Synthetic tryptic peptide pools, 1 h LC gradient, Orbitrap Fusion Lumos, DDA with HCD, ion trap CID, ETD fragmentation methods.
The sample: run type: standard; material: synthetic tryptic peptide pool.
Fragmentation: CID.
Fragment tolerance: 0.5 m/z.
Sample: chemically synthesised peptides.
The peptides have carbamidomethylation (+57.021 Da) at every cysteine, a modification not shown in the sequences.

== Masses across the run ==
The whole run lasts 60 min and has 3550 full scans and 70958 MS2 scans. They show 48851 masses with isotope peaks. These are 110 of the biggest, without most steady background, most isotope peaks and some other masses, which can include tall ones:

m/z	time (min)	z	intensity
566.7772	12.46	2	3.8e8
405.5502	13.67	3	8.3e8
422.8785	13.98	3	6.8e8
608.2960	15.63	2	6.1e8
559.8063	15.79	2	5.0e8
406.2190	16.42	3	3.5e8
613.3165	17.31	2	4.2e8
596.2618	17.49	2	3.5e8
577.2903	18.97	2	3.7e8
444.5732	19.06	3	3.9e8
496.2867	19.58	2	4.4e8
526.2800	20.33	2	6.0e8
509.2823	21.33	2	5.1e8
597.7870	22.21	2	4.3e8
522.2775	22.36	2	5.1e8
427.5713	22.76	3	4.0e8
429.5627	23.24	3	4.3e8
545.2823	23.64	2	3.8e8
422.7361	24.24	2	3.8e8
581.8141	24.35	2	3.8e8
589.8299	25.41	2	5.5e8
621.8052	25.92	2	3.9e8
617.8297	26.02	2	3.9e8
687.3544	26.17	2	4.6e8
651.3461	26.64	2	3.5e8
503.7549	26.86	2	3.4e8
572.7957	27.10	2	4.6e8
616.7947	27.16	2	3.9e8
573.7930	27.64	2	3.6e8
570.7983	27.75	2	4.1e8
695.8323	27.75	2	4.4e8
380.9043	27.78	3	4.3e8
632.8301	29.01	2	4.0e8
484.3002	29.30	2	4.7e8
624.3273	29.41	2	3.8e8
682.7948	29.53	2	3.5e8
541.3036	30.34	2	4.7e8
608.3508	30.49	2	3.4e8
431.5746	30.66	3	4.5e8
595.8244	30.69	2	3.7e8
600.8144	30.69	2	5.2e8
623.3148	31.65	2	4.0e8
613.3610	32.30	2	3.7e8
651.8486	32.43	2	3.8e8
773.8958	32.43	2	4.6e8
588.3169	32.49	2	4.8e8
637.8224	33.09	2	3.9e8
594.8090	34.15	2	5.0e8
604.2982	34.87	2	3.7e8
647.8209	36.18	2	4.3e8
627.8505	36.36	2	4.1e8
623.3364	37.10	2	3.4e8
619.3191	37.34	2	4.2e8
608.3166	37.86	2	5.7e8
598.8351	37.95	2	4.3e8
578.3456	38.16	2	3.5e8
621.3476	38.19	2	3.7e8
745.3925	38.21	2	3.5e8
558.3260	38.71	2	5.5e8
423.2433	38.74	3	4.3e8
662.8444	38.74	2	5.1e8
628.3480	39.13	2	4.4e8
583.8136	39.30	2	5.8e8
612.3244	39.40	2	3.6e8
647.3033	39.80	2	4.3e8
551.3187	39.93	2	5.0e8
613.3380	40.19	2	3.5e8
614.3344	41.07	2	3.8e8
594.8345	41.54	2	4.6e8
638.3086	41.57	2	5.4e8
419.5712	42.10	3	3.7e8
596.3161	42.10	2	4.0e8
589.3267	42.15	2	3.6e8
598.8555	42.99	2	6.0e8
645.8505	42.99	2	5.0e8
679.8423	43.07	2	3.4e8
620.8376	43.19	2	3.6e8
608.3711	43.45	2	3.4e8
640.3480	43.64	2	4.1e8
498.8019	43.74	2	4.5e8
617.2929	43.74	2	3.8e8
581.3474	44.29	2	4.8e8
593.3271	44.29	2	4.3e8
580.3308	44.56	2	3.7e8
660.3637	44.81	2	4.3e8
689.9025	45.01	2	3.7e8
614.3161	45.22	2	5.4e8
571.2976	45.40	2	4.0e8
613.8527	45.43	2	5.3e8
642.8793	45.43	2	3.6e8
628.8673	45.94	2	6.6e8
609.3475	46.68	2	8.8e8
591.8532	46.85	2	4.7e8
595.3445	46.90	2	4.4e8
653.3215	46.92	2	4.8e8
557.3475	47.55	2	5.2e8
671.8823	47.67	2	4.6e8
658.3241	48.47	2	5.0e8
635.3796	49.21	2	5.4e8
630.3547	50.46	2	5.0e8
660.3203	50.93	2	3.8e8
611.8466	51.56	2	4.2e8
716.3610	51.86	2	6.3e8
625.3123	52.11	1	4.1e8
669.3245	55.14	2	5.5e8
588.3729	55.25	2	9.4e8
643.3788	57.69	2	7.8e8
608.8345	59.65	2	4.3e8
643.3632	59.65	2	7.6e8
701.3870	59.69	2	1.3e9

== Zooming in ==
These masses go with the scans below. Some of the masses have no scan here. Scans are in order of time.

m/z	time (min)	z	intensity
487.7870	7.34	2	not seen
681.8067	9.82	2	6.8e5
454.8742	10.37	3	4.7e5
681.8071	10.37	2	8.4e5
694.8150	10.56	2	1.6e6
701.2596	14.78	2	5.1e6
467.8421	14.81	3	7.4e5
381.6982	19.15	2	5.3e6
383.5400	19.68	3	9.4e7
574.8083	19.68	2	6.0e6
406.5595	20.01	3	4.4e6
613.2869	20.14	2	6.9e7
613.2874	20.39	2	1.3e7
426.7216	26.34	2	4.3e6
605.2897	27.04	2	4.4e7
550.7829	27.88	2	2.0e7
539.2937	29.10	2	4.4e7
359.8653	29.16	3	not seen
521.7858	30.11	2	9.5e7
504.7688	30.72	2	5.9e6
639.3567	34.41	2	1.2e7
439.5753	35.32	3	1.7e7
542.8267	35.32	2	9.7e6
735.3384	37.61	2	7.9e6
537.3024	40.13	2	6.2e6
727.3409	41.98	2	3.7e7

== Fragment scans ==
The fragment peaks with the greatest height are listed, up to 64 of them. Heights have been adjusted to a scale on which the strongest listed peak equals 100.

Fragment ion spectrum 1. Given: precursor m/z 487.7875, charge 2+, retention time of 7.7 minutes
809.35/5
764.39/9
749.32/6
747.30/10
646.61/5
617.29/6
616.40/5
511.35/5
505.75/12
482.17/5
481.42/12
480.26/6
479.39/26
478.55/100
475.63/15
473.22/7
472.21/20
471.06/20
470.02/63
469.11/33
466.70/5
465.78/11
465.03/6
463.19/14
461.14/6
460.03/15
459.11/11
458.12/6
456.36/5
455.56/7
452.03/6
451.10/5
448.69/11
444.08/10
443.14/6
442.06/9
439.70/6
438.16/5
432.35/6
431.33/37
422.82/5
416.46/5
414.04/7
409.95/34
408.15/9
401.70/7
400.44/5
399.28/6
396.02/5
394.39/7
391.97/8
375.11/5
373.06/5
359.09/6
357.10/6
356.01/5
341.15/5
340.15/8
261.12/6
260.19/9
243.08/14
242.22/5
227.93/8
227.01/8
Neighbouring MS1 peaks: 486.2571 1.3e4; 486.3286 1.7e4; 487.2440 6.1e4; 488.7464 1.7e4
Fragment matches: none
Candidate sequences: unknown

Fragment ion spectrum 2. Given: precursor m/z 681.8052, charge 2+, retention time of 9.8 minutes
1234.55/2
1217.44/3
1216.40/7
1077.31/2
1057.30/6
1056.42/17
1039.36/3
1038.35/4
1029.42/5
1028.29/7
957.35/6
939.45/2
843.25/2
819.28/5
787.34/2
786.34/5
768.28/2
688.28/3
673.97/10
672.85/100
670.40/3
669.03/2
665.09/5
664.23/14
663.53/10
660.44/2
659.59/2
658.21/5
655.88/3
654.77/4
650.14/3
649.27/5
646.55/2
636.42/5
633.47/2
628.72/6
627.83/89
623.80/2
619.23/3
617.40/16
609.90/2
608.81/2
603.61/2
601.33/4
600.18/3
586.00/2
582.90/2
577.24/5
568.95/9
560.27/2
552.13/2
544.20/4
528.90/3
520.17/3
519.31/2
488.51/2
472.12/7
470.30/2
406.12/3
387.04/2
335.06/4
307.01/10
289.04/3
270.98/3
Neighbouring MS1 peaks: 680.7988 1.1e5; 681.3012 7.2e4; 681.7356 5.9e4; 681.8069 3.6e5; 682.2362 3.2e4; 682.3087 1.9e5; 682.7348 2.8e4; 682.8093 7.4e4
Fragment matches: 307.01 y2; 406.12 y3; 520.17 y4; 544.20 b4; 560.27 y5-NH3; 577.24 y5; 617.40 y10++; 658.21 b5; 672.85 precursor-H2O++; 688.28 y6-NH3; 768.28 b6-H2O; 786.34 b6; 787.34 b6 isotope; 819.28 y7; 843.25 b7; 957.35 b8; 1038.35 b9-H2O; 1056.42 b9; 1057.30 b9 isotope; 1077.31 y9; 1216.40 b10; 1217.44 b10 isotope
Candidate sequences:
1) EREENQGNVCK (very high, 99%)

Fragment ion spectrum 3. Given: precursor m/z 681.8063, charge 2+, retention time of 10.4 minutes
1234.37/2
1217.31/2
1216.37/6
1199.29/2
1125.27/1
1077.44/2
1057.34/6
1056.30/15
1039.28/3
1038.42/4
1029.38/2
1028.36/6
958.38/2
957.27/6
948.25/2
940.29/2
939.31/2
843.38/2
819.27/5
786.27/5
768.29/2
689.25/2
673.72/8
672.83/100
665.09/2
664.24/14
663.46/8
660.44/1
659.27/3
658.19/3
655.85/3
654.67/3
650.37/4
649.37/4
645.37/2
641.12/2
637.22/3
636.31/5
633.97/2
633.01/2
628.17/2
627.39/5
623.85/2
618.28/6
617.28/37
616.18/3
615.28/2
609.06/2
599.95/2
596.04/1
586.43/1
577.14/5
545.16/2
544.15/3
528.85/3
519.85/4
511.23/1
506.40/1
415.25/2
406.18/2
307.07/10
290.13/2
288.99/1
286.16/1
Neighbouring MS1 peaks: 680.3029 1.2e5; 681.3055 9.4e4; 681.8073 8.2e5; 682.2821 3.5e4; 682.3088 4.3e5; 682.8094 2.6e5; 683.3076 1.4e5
Same precursor as scan 2. Shared peaks include scan 2's b8, b9, b10, y2, y5, y7, y9 and y10++.
Fragment matches: 307.07 y2; 544.15 b4; 545.16 b4 isotope; 577.14 y5; 617.28 y10++; 658.19 b5; 672.83 precursor-H2O++; 768.29 b6-H2O; 786.27 b6; 819.27 y7; 939.31 b8-H2O; 957.27 b8; 958.38 b8 isotope; 1028.36 a9; 1038.42 b9-H2O; 1056.30 b9; 1057.34 b9 isotope; 1077.44 y9; 1216.37 b10; 1217.31 b10 isotope
Candidate sequences:
1) EREENQGNVCK (very high, 99%)

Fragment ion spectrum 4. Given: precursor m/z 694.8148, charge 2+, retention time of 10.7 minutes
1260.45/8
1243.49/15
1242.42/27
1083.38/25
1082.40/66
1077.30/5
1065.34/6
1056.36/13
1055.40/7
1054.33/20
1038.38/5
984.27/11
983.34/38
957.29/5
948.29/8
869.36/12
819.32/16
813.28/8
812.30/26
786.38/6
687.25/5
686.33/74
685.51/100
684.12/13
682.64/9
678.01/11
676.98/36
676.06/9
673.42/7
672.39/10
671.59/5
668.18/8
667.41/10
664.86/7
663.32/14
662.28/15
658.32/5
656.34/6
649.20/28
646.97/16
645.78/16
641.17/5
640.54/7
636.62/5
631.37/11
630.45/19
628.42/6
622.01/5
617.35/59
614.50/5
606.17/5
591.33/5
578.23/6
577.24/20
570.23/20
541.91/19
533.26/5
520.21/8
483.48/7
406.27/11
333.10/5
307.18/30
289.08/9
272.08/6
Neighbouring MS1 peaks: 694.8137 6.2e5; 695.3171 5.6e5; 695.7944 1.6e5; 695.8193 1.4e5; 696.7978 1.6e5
Compared with scan 3, this peptide measures about 26.02 Da heavier. Shared peaks include scan 3's y2, y5, y7, y9 and y10++. Moved by the same mass: scan 3's b4 to 570.23, b5 to 684.12, b6 to 812.30, b8 to 983.34, b9 to 1082.40.
Fragment matches: 289.08 y2-H2O or y5++; 307.18 y2; 406.27 y3; 520.21 y4; 541.91 b9++; 570.23 b4; 577.24 y5; 578.23 y5 isotope; 617.35 y10++; 656.34 a5; 684.12 b5; 685.51 precursor-H2O++; 812.30 b6; 813.28 b6 isotope; 819.32 y7; 869.36 b7; 948.29 y8; 983.34 b8; 984.27 b8 isotope; 1065.34 b9-NH3; 1077.30 y9; 1082.40 b9; 1083.38 b9 isotope; 1242.42 b10; 1243.49 b10 isotope
Candidate sequences:
1) (+26)-EREENQGNVCK (moderate, 80%)

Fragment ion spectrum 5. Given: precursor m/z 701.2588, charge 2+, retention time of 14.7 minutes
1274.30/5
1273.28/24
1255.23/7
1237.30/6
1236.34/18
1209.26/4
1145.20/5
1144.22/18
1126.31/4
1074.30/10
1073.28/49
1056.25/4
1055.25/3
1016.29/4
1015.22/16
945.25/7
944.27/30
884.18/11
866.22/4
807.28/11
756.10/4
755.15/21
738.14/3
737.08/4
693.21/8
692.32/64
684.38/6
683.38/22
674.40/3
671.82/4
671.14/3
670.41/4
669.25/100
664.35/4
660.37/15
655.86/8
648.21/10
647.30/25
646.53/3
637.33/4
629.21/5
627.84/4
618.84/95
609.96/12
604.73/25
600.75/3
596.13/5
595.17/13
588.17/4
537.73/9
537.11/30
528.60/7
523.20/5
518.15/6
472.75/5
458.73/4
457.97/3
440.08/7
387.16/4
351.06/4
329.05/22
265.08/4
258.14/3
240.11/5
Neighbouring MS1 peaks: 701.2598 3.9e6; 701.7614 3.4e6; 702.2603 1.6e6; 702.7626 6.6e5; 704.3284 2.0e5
Fragment matches: 240.11 b2-H2O; 258.14 b2; 329.05 y2; 387.16 b3; 440.08 y3-H2O; 457.97 y3; 518.15 b4; 537.11 b8++; 595.17 y4; 596.13 y4 isotope; 618.84 b9++; 629.21 b5-H2O; 647.30 b5; 648.21 b5 isotope; 692.32 precursor-H2O++; 737.08 y5-H2O; 755.15 y5; 756.10 y5 isotope; 807.28 b6; 866.22 y6-H2O; 884.18 y6; 944.27 b7; 945.25 b7 isotope; 1015.22 y7; 1016.29 y7 isotope; 1055.25 b8-H2O; 1056.25 b8-NH3; 1073.28 b8; 1074.30 b8 isotope; 1126.31 y8-H2O; 1144.22 y8; 1145.20 y8 isotope; 1236.34 b9; 1237.30 b9 isotope; 1255.23 y9-H2O; 1273.28 y9; 1274.30 y9 isotope
Candidate sequences:
1) KEEMECHEYM(ox) (very high, 99%)

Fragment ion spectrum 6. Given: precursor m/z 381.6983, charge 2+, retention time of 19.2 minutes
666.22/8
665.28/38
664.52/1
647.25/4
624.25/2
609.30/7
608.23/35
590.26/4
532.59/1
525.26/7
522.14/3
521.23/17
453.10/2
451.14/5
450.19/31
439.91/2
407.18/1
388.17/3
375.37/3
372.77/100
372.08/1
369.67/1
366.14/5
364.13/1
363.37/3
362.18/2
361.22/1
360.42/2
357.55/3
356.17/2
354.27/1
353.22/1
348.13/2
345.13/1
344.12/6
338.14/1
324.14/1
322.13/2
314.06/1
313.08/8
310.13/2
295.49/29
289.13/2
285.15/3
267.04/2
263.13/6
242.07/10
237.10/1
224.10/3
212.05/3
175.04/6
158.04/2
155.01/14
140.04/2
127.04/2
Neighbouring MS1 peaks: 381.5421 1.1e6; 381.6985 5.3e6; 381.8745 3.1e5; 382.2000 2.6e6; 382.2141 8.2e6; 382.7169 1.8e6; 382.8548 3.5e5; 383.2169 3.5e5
Fragment matches: 127.04 a2; 155.01 b2; 175.04 y1; 224.10 b3-H2O; 242.07 b3; 295.49 y6-H2O++; 313.08 b4; 322.13 y2; 356.17 a5; 362.18 y3-NH3; 366.14 b5-H2O; 372.77 precursor-H2O++; 450.19 y4; 451.14 y4 isotope; 521.23 y5; 522.14 y5 isotope; 590.26 y6-H2O; 608.23 y6; 609.30 y6 isotope; 647.25 y7-H2O; 665.28 y7; 666.22 y7 isotope
Candidate sequences:
1) PGSAAGFR (very high, 99%)

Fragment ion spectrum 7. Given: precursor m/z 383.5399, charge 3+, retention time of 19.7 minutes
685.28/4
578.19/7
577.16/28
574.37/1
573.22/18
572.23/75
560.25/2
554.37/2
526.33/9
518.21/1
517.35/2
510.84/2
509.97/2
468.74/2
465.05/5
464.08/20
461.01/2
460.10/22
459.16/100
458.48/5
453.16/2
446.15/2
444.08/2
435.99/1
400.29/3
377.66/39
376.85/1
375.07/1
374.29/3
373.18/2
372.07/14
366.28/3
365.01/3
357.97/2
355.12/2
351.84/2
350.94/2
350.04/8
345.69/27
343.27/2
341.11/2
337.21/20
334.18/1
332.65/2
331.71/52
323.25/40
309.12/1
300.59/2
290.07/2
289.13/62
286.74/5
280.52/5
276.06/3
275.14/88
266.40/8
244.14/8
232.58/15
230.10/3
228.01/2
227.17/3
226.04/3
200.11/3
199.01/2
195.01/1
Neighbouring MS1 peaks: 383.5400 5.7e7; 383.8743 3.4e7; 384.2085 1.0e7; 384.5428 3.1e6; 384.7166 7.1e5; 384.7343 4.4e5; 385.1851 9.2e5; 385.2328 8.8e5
Fragment matches: 226.04 y2-H2O; 230.10 y4++; 232.58 b4++; 244.14 y2; 286.74 y5++; 289.13 b5++; 343.27 y6++; 345.69 b6++; 350.04 b3; 350.94 b3 isotope; 355.12 y3-NH3; 372.07 y3; 373.18 y3 isotope; 377.66 precursor-H2O+++; 400.29 y7++; 459.16 y4; 460.10 y4 isotope; 464.08 b4; 465.05 b4 isotope; 468.74 y8++; 526.33 y9++; 572.23 y5; 573.22 y5 isotope; 577.16 b5; 578.19 b5 isotope; 685.28 y6
Candidate sequences:
1) PDHNLLSQPK (very high, 99%)

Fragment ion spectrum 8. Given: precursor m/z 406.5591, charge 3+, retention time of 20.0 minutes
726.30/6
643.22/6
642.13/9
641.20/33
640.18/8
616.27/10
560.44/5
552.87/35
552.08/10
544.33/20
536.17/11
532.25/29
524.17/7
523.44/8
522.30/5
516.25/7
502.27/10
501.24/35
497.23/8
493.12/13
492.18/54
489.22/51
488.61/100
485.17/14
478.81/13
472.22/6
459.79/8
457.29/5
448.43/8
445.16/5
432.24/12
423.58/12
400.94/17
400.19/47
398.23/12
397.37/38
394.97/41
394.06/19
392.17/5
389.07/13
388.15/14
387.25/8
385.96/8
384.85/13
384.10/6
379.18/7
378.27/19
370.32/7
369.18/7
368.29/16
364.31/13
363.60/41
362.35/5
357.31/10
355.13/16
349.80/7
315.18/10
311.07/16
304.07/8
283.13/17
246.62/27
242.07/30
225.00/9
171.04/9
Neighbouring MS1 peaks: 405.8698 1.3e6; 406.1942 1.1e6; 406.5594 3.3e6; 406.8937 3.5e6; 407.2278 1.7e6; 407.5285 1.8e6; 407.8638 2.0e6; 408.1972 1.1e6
Fragment matches: 225.00 b2-NH3; 242.07 b2; 246.62 y4++; 304.07 y5++; 355.13 b3; 363.60 b6++; 368.29 y6++; 394.97 y3; 488.61 y8++; 492.18 y4; 493.12 y4 isotope; 522.30 b9++; 552.87 y9++; 726.30 b6
Candidate sequences:
1) IQLQKDPGYR (very high, 99%)

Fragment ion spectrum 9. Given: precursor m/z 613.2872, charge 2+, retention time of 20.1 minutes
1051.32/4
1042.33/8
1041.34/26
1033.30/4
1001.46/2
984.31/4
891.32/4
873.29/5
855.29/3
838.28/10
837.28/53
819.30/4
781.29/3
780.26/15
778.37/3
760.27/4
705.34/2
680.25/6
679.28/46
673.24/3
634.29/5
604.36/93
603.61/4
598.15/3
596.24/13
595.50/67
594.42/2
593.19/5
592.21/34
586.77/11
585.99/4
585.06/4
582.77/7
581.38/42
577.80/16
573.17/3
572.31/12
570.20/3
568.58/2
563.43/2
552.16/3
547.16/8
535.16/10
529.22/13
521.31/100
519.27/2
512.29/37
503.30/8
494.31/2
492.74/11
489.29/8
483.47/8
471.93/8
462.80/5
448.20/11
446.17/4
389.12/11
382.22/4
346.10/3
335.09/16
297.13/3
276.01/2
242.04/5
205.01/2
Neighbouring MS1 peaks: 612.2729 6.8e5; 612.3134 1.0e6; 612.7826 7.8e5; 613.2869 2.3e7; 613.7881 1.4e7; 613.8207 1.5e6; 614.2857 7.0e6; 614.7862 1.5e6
Fragment matches: 242.04 b3; 335.09 y2; 389.12 b4; 446.17 b5; 448.20 y3; 492.74 y9++; 512.29 y10-H2O++; 521.31 y10++; 529.22 b6-H2O; 535.16 y4; 547.16 b6; 577.80 y11++; 592.21 y5; 593.19 y5 isotope; 604.36 precursor-H2O++; 634.29 b7; 673.24 b8-H2O; 679.28 y6; 680.25 y6 isotope; 760.27 b9-H2O; 778.37 b9; 780.26 y7; 781.29 y7 isotope; 819.30 y8-H2O; 837.28 y8; 838.28 y8 isotope; 873.29 b10-H2O; 891.32 b10; 984.31 y9; 1033.30 b11-H2O; 1041.34 y10; 1042.33 y10 isotope; 1051.32 b11
Candidate sequences:
1) ALGM(ox)GTSGSLCR (very high, 99%)

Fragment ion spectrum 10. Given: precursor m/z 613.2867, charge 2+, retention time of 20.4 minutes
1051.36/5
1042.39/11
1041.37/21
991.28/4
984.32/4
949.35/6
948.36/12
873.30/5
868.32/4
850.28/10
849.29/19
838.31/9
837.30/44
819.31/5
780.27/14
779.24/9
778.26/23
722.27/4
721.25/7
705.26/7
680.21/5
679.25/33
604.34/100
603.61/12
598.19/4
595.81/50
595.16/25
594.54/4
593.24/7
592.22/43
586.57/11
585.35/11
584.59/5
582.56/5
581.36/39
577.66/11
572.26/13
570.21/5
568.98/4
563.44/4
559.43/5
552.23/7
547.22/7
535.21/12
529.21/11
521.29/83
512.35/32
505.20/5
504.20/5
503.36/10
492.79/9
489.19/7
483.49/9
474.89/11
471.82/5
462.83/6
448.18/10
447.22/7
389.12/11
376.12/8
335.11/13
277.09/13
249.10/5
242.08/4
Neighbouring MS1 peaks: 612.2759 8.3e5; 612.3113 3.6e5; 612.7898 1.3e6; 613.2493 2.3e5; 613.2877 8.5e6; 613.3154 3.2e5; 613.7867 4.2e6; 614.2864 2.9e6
The same precursor as scan 9 and at about the same time. The peaks in common include that scan's y6, y7, y8, y9, y9++, y10, y10++ and y11++.
Fragment matches: 242.08 b3; 335.11 y2; 389.12 b4; 448.18 y3; 492.79 y9++; 512.35 y10-H2O++; 521.29 y10++; 529.21 b6-H2O; 535.21 y4; 547.22 b6; 577.66 y11++; 592.22 y5; 593.24 y5 isotope; 604.34 precursor-H2O++; 679.25 y6; 680.21 y6 isotope; 778.26 b9; 779.24 b9 isotope; 780.27 y7; 819.31 y8-H2O; 837.30 y8; 838.31 y8 isotope; 873.30 b10-H2O; 984.32 y9; 1041.37 y10; 1042.39 y10 isotope; 1051.36 b11
Candidate sequences:
1) ALGM(ox)GTSGSLCR (very high, 99%)

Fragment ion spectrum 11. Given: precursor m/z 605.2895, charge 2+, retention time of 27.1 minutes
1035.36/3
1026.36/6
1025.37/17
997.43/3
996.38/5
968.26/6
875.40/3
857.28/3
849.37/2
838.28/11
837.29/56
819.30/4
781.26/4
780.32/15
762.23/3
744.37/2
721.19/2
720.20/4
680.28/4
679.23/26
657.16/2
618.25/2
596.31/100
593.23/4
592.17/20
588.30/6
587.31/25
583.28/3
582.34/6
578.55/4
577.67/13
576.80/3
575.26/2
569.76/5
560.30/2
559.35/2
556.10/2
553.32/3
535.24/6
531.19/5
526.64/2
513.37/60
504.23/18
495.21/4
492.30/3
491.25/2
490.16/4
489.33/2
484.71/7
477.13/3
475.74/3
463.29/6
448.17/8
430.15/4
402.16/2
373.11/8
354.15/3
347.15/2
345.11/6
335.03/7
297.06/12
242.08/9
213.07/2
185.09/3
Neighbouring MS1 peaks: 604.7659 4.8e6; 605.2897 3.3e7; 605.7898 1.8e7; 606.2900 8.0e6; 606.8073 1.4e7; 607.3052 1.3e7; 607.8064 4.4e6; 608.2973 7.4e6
Compared with scan 10, this peptide measures about 15.99 Da lighter. Recurring here: scan 10's b3, y2, y3, y4, y5, y6, y7 and y8. Shifted by that mass: that scan's b4 to 373.11, b6 to 531.19, b11 to 1035.36, y9 to 968.26, y10 to 1025.37.
Fragment matches: 185.09 b2; 242.08 b3; 335.03 y2; 345.11 a4; 373.11 b4; 402.16 a5; 448.17 y3; 504.23 y10-H2O++; 513.37 y10++; 531.19 b6; 535.24 y4; 575.26 y5-NH3; 592.17 y5; 593.23 y5 isotope; 596.31 precursor-H2O++; 618.25 b7; 657.16 b8-H2O; 679.23 y6; 680.28 y6 isotope; 780.32 y7; 781.26 y7 isotope; 819.30 y8-H2O; 837.29 y8; 838.28 y8 isotope; 857.28 b10-H2O; 875.40 b10; 968.26 y9; 1025.37 y10; 1026.36 y10 isotope; 1035.36 b11
Candidate sequences:
1) ALGMGTSGSLCR (very high, 99%)

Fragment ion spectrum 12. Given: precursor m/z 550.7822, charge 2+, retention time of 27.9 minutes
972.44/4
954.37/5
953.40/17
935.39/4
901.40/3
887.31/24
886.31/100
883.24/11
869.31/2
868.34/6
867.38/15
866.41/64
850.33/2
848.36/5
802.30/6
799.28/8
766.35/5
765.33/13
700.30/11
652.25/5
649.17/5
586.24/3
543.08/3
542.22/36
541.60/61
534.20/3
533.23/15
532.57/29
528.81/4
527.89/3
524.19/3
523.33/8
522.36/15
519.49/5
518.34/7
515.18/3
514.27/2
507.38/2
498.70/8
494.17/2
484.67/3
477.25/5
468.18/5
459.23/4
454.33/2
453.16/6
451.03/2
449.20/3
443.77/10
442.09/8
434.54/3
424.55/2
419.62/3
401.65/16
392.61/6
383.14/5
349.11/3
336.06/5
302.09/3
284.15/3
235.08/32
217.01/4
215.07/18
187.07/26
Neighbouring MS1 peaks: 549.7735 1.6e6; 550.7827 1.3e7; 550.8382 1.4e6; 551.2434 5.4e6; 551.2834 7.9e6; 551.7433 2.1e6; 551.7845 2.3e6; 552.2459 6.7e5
Fragment matches: 187.07 a2; 215.07 b2; 217.01 y2-H2O; 235.08 y2; 284.15 b3-H2O; 302.09 b3; 336.06 y3; 383.14 b4-H2O; 443.77 y8++; 449.20 y4; 515.18 b5; 541.60 precursor-H2O++; 586.24 y5; 652.25 b6; 700.30 y6; 765.33 b7; 766.35 b7 isotope; 799.28 y7; 848.36 b8-H2O; 866.41 b8; 867.38 b8 isotope; 886.31 y8; 887.31 y8 isotope; 935.39 b9-H2O; 953.40 b9; 954.37 b9 isotope
Candidate sequences:
1) TLSVNHLTSE (very high, 99%)

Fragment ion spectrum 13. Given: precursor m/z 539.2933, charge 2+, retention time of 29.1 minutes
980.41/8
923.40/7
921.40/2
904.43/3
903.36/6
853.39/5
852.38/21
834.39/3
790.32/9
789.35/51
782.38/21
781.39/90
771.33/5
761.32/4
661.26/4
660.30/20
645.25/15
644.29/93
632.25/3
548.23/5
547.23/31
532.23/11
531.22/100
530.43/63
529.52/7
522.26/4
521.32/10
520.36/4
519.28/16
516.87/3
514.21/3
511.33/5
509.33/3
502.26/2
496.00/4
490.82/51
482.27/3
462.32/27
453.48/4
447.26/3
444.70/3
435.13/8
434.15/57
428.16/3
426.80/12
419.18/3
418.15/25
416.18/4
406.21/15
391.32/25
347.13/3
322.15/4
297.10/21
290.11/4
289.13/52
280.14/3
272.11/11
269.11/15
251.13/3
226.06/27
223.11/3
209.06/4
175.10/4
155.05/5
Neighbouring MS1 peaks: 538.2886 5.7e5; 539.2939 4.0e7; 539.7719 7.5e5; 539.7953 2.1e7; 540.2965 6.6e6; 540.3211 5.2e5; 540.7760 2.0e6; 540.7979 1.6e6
Fragment matches: 155.05 b2; 175.10 y1; 226.06 b3; 269.11 a4; 272.11 y2-NH3; 289.13 y2; 297.10 b4; 391.32 y6++; 406.21 a5; 416.18 b5-H2O; 418.15 y3; 419.18 y3 isotope; 426.80 y7++; 434.15 b5; 435.13 b5 isotope; 462.32 y8++; 490.82 y9++; 514.21 y4-NH3; 519.28 a6; 530.43 precursor-H2O++; 531.22 y4; 532.23 y4 isotope; 547.23 b6; 548.23 b6 isotope; 644.29 y5; 645.25 y5 isotope; 660.30 b7; 661.26 b7 isotope; 761.32 a8; 771.33 b8-H2O; 781.39 y6; 782.38 y6 isotope; 789.35 b8; 790.32 b8 isotope; 834.39 y7-H2O; 852.38 y7; 853.39 y7 isotope; 903.36 b9; 904.43 b9 isotope; 923.40 y8; 980.41 y9
Candidate sequences:
1) PGAAHILENR (very high, 99%)

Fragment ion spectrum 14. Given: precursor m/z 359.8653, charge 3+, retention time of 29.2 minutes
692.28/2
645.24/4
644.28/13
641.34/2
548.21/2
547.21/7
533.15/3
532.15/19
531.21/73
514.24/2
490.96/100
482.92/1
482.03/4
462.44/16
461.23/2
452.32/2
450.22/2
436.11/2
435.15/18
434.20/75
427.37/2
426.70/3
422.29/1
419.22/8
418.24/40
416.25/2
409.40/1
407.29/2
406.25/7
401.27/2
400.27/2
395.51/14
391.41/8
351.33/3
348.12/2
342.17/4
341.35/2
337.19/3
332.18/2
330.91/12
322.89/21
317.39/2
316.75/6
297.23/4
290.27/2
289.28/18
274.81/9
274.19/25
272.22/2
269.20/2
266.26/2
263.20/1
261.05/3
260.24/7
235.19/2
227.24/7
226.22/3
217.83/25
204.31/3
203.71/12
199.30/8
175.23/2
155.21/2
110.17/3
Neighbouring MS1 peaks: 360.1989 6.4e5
Same neutral mass as scan 13, at another charge and at about the same time. Shared peaks include scan 13's y2, y3, y4, y5, y6++, y7++, y8++ and y9++.
Fragment matches: 110.17 Imm-H; 155.21 b2; 217.83 b5++; 226.22 b3; 274.19 b6++; 289.28 y2; 297.23 b4; 322.89 y5++; 330.91 b7++; 391.41 y6++; 395.51 b8++; 418.24 y3; 419.22 y3 isotope; 426.70 y7++; 434.20 b5; 435.15 b5 isotope; 462.44 y8++; 490.96 y9++; 531.21 y4; 532.15 y4 isotope; 547.21 b6; 548.21 b6 isotope; 644.28 y5; 645.24 y5 isotope
Candidate sequences:
1) PGAAHILENR (very high, 99%)

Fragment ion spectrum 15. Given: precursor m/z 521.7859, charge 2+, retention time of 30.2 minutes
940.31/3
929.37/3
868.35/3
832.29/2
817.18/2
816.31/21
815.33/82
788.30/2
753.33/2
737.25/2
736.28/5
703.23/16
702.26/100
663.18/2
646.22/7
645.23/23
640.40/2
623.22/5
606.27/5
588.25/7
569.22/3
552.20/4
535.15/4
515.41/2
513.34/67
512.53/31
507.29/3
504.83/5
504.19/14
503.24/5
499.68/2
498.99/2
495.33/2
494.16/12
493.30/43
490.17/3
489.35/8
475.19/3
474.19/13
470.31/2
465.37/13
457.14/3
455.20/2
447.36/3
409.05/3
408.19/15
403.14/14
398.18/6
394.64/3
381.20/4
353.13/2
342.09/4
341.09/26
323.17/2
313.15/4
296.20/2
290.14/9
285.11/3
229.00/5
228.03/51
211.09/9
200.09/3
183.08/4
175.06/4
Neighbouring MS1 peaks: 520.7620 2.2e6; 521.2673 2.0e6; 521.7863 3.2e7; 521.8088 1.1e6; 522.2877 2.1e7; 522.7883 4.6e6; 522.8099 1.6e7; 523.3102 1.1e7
Fragment matches: 175.06 y1; 200.09 a2; 211.09 b2-NH3; 228.03 b2; 290.14 y2; 313.15 a3; 341.09 b3; 381.20 b4-NH3; 398.18 b4; 403.14 y3; 408.19 y8++; 455.20 b5; 457.14 y4-NH3; 465.37 y9++; 474.19 y4; 475.19 y4 isotope; 512.53 precursor-H2O++; 552.20 b6-NH3; 569.22 b6; 588.25 y5; 623.22 b7-NH3; 640.40 b7; 645.23 y6; 646.22 y6 isotope; 702.26 y7; 703.23 y7 isotope; 736.28 b8-NH3; 737.25 b8-NH3 isotope; 753.33 b8; 815.33 y8; 816.31 y8 isotope; 868.35 b9; 929.37 y9
Candidate sequences:
1) LNLGGNALDR (very high, 99%)

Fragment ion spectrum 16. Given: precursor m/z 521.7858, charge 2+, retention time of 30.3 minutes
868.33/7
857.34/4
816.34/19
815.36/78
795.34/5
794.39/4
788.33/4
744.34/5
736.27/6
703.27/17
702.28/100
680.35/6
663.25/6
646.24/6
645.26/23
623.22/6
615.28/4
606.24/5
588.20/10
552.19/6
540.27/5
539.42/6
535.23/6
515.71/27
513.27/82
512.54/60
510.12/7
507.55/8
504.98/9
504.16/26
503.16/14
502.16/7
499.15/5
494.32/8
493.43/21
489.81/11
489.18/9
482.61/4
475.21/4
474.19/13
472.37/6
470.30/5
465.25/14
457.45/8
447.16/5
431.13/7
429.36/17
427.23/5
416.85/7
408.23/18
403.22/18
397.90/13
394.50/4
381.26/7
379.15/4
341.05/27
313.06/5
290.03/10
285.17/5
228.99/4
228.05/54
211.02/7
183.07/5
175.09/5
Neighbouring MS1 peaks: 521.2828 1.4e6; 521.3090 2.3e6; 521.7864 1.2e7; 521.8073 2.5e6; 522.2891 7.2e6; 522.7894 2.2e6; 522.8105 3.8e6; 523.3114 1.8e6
Same precursor as scan 15 and at about the same time. The peaks in common include that scan's y3, y4, y5, y6, y7, y8, y8++ and y9++.
Fragment matches: 175.09 y1; 211.02 b2-NH3; 228.05 b2; 290.03 y2; 313.06 a3; 341.05 b3; 381.26 b4-NH3; 403.22 y3; 408.23 y8++; 427.23 a5; 465.25 y9++; 474.19 y4; 475.21 y4 isotope; 512.54 precursor-H2O++; 552.19 b6-NH3; 588.20 y5; 623.22 b7-NH3; 645.26 y6; 646.24 y6 isotope; 702.28 y7; 703.27 y7 isotope; 736.27 b8-NH3; 815.36 y8; 816.34 y8 isotope; 868.33 b9
Candidate sequences:
1) LNLGGNALDR (very high, 99%)

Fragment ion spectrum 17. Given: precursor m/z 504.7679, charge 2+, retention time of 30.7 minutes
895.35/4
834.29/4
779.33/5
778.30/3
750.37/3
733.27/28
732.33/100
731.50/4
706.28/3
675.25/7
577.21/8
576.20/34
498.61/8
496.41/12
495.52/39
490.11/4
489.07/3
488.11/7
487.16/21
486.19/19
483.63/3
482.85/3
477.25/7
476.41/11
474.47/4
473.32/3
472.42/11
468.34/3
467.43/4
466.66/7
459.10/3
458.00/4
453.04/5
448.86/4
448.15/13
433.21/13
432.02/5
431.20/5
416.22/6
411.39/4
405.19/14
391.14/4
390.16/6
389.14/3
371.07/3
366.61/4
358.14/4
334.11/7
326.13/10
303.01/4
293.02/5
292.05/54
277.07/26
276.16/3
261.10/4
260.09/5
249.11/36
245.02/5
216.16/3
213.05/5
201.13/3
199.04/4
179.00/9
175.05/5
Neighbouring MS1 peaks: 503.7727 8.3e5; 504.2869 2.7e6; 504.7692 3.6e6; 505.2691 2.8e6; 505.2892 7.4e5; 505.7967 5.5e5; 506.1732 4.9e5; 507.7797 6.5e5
Fragment matches: 175.05 y1; 249.11 a2; 277.07 b2; 334.11 b3; 405.19 a4; 416.22 y3; 433.21 b4; 448.15 y7++; 495.52 precursor-H2O++; 576.20 y4; 577.21 y4 isotope; 675.25 y5; 706.28 b6; 732.33 y6; 733.27 y6 isotope; 834.29 b7; 895.35 y7
Candidate sequences:
1) LYGVCIQR (very high, 99%)

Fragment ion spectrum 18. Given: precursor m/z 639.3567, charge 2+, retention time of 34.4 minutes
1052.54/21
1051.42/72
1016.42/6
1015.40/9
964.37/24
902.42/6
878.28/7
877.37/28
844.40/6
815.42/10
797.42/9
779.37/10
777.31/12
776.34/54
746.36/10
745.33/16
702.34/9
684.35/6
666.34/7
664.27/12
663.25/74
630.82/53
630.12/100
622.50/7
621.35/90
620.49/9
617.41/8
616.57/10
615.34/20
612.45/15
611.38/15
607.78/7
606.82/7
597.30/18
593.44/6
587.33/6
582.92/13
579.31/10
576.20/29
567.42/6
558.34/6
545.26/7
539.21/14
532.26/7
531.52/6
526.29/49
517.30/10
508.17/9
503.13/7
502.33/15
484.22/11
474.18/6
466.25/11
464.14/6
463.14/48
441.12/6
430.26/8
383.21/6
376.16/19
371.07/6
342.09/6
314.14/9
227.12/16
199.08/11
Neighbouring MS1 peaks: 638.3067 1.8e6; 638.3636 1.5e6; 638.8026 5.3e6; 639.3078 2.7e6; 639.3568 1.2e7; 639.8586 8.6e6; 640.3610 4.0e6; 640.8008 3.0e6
Fragment matches: 199.08 a2; 227.12 b2; 314.14 b3; 376.16 y3; 383.21 b4-H2O; 430.26 y8-H2O++; 463.14 y4; 464.14 y4 isotope; 474.18 a5; 484.22 b5-H2O; 502.33 b5; 517.30 y10-H2O++; 526.29 y10++; 558.34 y5-H2O; 576.20 y5; 582.92 y11++; 587.33 a6; 597.30 b6-H2O; 615.34 b6; 630.12 precursor-H2O++; 663.25 y6; 664.27 y6 isotope; 684.35 b7-H2O; 702.34 b7; 776.34 y7; 777.31 y7 isotope; 797.42 b8-H2O; 815.42 b8; 877.37 y8; 878.28 y8 isotope; 902.42 b9; 964.37 y9; 1051.42 y10; 1052.54 y10 isotope
Candidate sequences:
1) LLSSTLSLSSNR (very high, 99%)

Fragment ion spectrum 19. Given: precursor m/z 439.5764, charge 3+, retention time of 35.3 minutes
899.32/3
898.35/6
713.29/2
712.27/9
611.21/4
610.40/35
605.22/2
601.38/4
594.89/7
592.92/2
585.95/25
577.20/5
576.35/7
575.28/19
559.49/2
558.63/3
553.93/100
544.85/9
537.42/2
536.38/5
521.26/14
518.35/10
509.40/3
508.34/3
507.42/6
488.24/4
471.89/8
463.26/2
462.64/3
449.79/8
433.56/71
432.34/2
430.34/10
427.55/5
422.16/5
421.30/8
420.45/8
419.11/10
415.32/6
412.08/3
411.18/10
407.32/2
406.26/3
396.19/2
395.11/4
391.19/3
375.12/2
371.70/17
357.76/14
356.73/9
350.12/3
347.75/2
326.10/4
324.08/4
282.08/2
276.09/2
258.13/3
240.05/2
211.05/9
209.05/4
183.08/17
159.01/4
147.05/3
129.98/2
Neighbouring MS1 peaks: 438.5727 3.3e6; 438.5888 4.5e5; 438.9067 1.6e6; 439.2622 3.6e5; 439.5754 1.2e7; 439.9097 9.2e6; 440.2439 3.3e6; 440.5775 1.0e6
Fragment matches: 129.98 y1-NH3; 147.05 y1; 159.01 Imm-W; 183.08 a2; 211.05 b2; 258.13 y2-H2O; 276.09 y2; 282.08 b3; 356.73 y6++; 371.70 b6++; 375.12 y3; 419.11 b4; 433.56 precursor-H2O+++; 449.79 y7++; 471.89 b8++; 488.24 y4; 518.35 y8++; 521.26 b9++; 544.85 y9-H2O++; 553.93 y9++; 575.28 y5; 576.35 y5 isotope; 585.95 b10++; 605.22 b5; 610.40 y10++; 712.27 y6; 713.29 y6 isotope; 898.35 y7; 899.32 y7 isotope
Candidate sequences:
1) PIAHWHSLVEK (very high, 99%)

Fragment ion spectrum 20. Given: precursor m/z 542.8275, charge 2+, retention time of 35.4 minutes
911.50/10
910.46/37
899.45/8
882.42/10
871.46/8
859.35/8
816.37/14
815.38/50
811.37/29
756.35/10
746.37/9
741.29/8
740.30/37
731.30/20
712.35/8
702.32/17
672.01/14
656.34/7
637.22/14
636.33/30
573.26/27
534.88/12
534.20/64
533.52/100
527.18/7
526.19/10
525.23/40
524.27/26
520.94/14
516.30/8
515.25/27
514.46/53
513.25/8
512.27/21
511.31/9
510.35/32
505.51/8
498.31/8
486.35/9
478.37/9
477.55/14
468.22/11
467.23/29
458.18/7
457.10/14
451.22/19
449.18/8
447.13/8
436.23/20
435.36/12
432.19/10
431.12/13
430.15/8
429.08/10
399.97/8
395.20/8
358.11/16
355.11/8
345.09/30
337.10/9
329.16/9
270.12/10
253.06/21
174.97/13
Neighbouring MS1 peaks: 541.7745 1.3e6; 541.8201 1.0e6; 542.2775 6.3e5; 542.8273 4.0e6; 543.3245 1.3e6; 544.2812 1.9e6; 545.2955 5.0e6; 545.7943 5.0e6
Fragment matches: 174.97 y1; 253.06 b2-NH3; 270.12 b2; 345.09 y3; 355.11 a3; 486.35 y8++; 512.27 b4; 513.25 b4 isotope; 533.52 precursor-H2O++; 573.26 y5; 702.32 y6; 712.35 a6; 740.30 b6; 741.29 b6 isotope; 811.37 b7; 815.38 y7; 816.37 y7 isotope; 882.42 a8; 910.46 b8; 911.50 b8 isotope
Candidate sequences:
1) LRIEVEAVR (very high, 99%)

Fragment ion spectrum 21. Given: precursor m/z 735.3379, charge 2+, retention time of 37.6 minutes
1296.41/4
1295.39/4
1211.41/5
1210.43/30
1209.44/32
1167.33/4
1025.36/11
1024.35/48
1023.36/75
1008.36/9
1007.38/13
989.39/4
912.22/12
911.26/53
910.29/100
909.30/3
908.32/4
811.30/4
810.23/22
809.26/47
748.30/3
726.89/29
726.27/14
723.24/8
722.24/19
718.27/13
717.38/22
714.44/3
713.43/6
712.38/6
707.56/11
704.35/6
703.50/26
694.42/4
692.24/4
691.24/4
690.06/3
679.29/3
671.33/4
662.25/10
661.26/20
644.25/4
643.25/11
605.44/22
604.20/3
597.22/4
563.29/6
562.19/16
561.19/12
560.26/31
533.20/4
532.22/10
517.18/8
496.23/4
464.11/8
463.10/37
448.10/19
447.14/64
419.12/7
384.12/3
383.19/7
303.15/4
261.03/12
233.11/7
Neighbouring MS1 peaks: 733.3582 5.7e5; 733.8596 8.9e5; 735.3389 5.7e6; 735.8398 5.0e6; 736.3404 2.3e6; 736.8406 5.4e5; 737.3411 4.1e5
Fragment matches: 233.11 a2; 261.03 b2; 303.15 y2; 419.12 a3; 447.14 b3; 448.10 b3 isotope; 463.10 y3; 464.11 y3 isotope; 532.22 a4; 560.26 b4; 561.19 b4 isotope; 562.19 y4; 563.29 y4 isotope; 605.44 y9++; 643.25 b5-H2O; 661.26 b5; 662.25 b5 isotope; 722.24 y5; 723.24 y5 isotope; 726.27 precursor-H2O++; 748.30 b6; 809.26 y6; 810.23 y6 isotope; 908.32 b7; 910.29 y7; 911.26 y7 isotope; 989.39 b8-H2O; 1007.38 b8; 1008.36 b8 isotope; 1023.36 y8; 1024.35 y8 isotope; 1167.33 b9; 1209.44 y9; 1210.43 y9 isotope; 1295.39 b10; 1296.41 b10 isotope
Candidate sequences:
1) M(ox)LWITSCVCQR (very high, 99%)

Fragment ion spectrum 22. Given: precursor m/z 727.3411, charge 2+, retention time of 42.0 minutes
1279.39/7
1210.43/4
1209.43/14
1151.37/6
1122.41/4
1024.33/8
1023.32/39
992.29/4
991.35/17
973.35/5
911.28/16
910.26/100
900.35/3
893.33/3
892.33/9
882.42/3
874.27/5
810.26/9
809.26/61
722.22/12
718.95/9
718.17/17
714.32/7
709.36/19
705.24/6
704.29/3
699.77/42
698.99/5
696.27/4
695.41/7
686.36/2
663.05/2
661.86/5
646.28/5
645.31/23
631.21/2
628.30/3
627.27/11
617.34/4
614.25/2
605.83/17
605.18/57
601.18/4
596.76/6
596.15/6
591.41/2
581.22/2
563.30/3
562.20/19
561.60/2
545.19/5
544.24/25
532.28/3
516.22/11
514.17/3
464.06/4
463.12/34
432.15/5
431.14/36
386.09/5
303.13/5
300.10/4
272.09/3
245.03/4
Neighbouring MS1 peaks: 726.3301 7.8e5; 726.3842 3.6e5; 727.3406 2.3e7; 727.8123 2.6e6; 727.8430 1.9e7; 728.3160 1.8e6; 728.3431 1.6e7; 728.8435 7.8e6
Relative to scan 21, this peptide measures about 15.99 Da lighter. Shared peaks include that scan's y3, y4, y5, y6, y7, y8, y9 and y9++. Shifted by that mass: that scan's b2 to 245.03, b3 to 431.14, b4 to 544.24, b5 to 645.31, b7 to 892.33.
Fragment matches: 245.03 b2; 303.13 y2; 431.14 b3; 432.15 b3 isotope; 463.12 y3; 464.06 y3 isotope; 516.22 a4; 544.24 b4; 562.20 y4; 563.30 y4 isotope; 605.18 y9++; 617.34 a5; 627.27 b5-H2O; 628.30 b5-H2O isotope; 645.31 b5; 646.28 b5 isotope; 661.86 y10++; 705.24 y5-NH3; 714.32 b6-H2O; 718.17 precursor-H2O++; 722.22 y5; 809.26 y6; 810.26 y6 isotope; 874.27 b7-H2O; 892.33 b7; 910.26 y7; 911.28 y7 isotope; 973.35 b8-H2O; 991.35 b8; 992.29 b8 isotope; 1023.32 y8; 1024.33 y8 isotope; 1151.37 b9; 1209.43 y9; 1210.43 y9 isotope; 1279.39 b10
Candidate sequences:
1) MLWITSCVCQR (very high, 99%)

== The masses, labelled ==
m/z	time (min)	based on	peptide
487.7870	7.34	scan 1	unlabelled
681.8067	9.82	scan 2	EREENQGNVCK
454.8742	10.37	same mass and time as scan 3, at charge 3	EREENQGNVCK
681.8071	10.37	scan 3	EREENQGNVCK
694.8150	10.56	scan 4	(+26)-EREENQGNVCK (uncertain)
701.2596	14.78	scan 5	KEEMECHEYM(ox)
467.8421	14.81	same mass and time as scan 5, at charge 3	KEEMECHEYM(ox)
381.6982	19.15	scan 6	PGSAAGFR
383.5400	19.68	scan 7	PDHNLLSQPK
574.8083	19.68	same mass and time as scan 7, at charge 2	PDHNLLSQPK
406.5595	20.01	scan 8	IQLQKDPGYR
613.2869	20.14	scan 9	ALGM(ox)GTSGSLCR
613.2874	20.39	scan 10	ALGM(ox)GTSGSLCR
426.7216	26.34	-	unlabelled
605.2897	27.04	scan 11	ALGMGTSGSLCR
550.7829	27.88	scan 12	TLSVNHLTSE
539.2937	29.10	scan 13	PGAAHILENR
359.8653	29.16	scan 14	PGAAHILENR
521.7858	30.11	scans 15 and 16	LNLGGNALDR
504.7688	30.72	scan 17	LYGVCIQR
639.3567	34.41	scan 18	LLSSTLSLSSNR
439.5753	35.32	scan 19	PIAHWHSLVEK
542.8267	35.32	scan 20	LRIEVEAVR
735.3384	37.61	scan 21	M(ox)LWITSCVCQR
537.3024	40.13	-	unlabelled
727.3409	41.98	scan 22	MLWITSCVCQR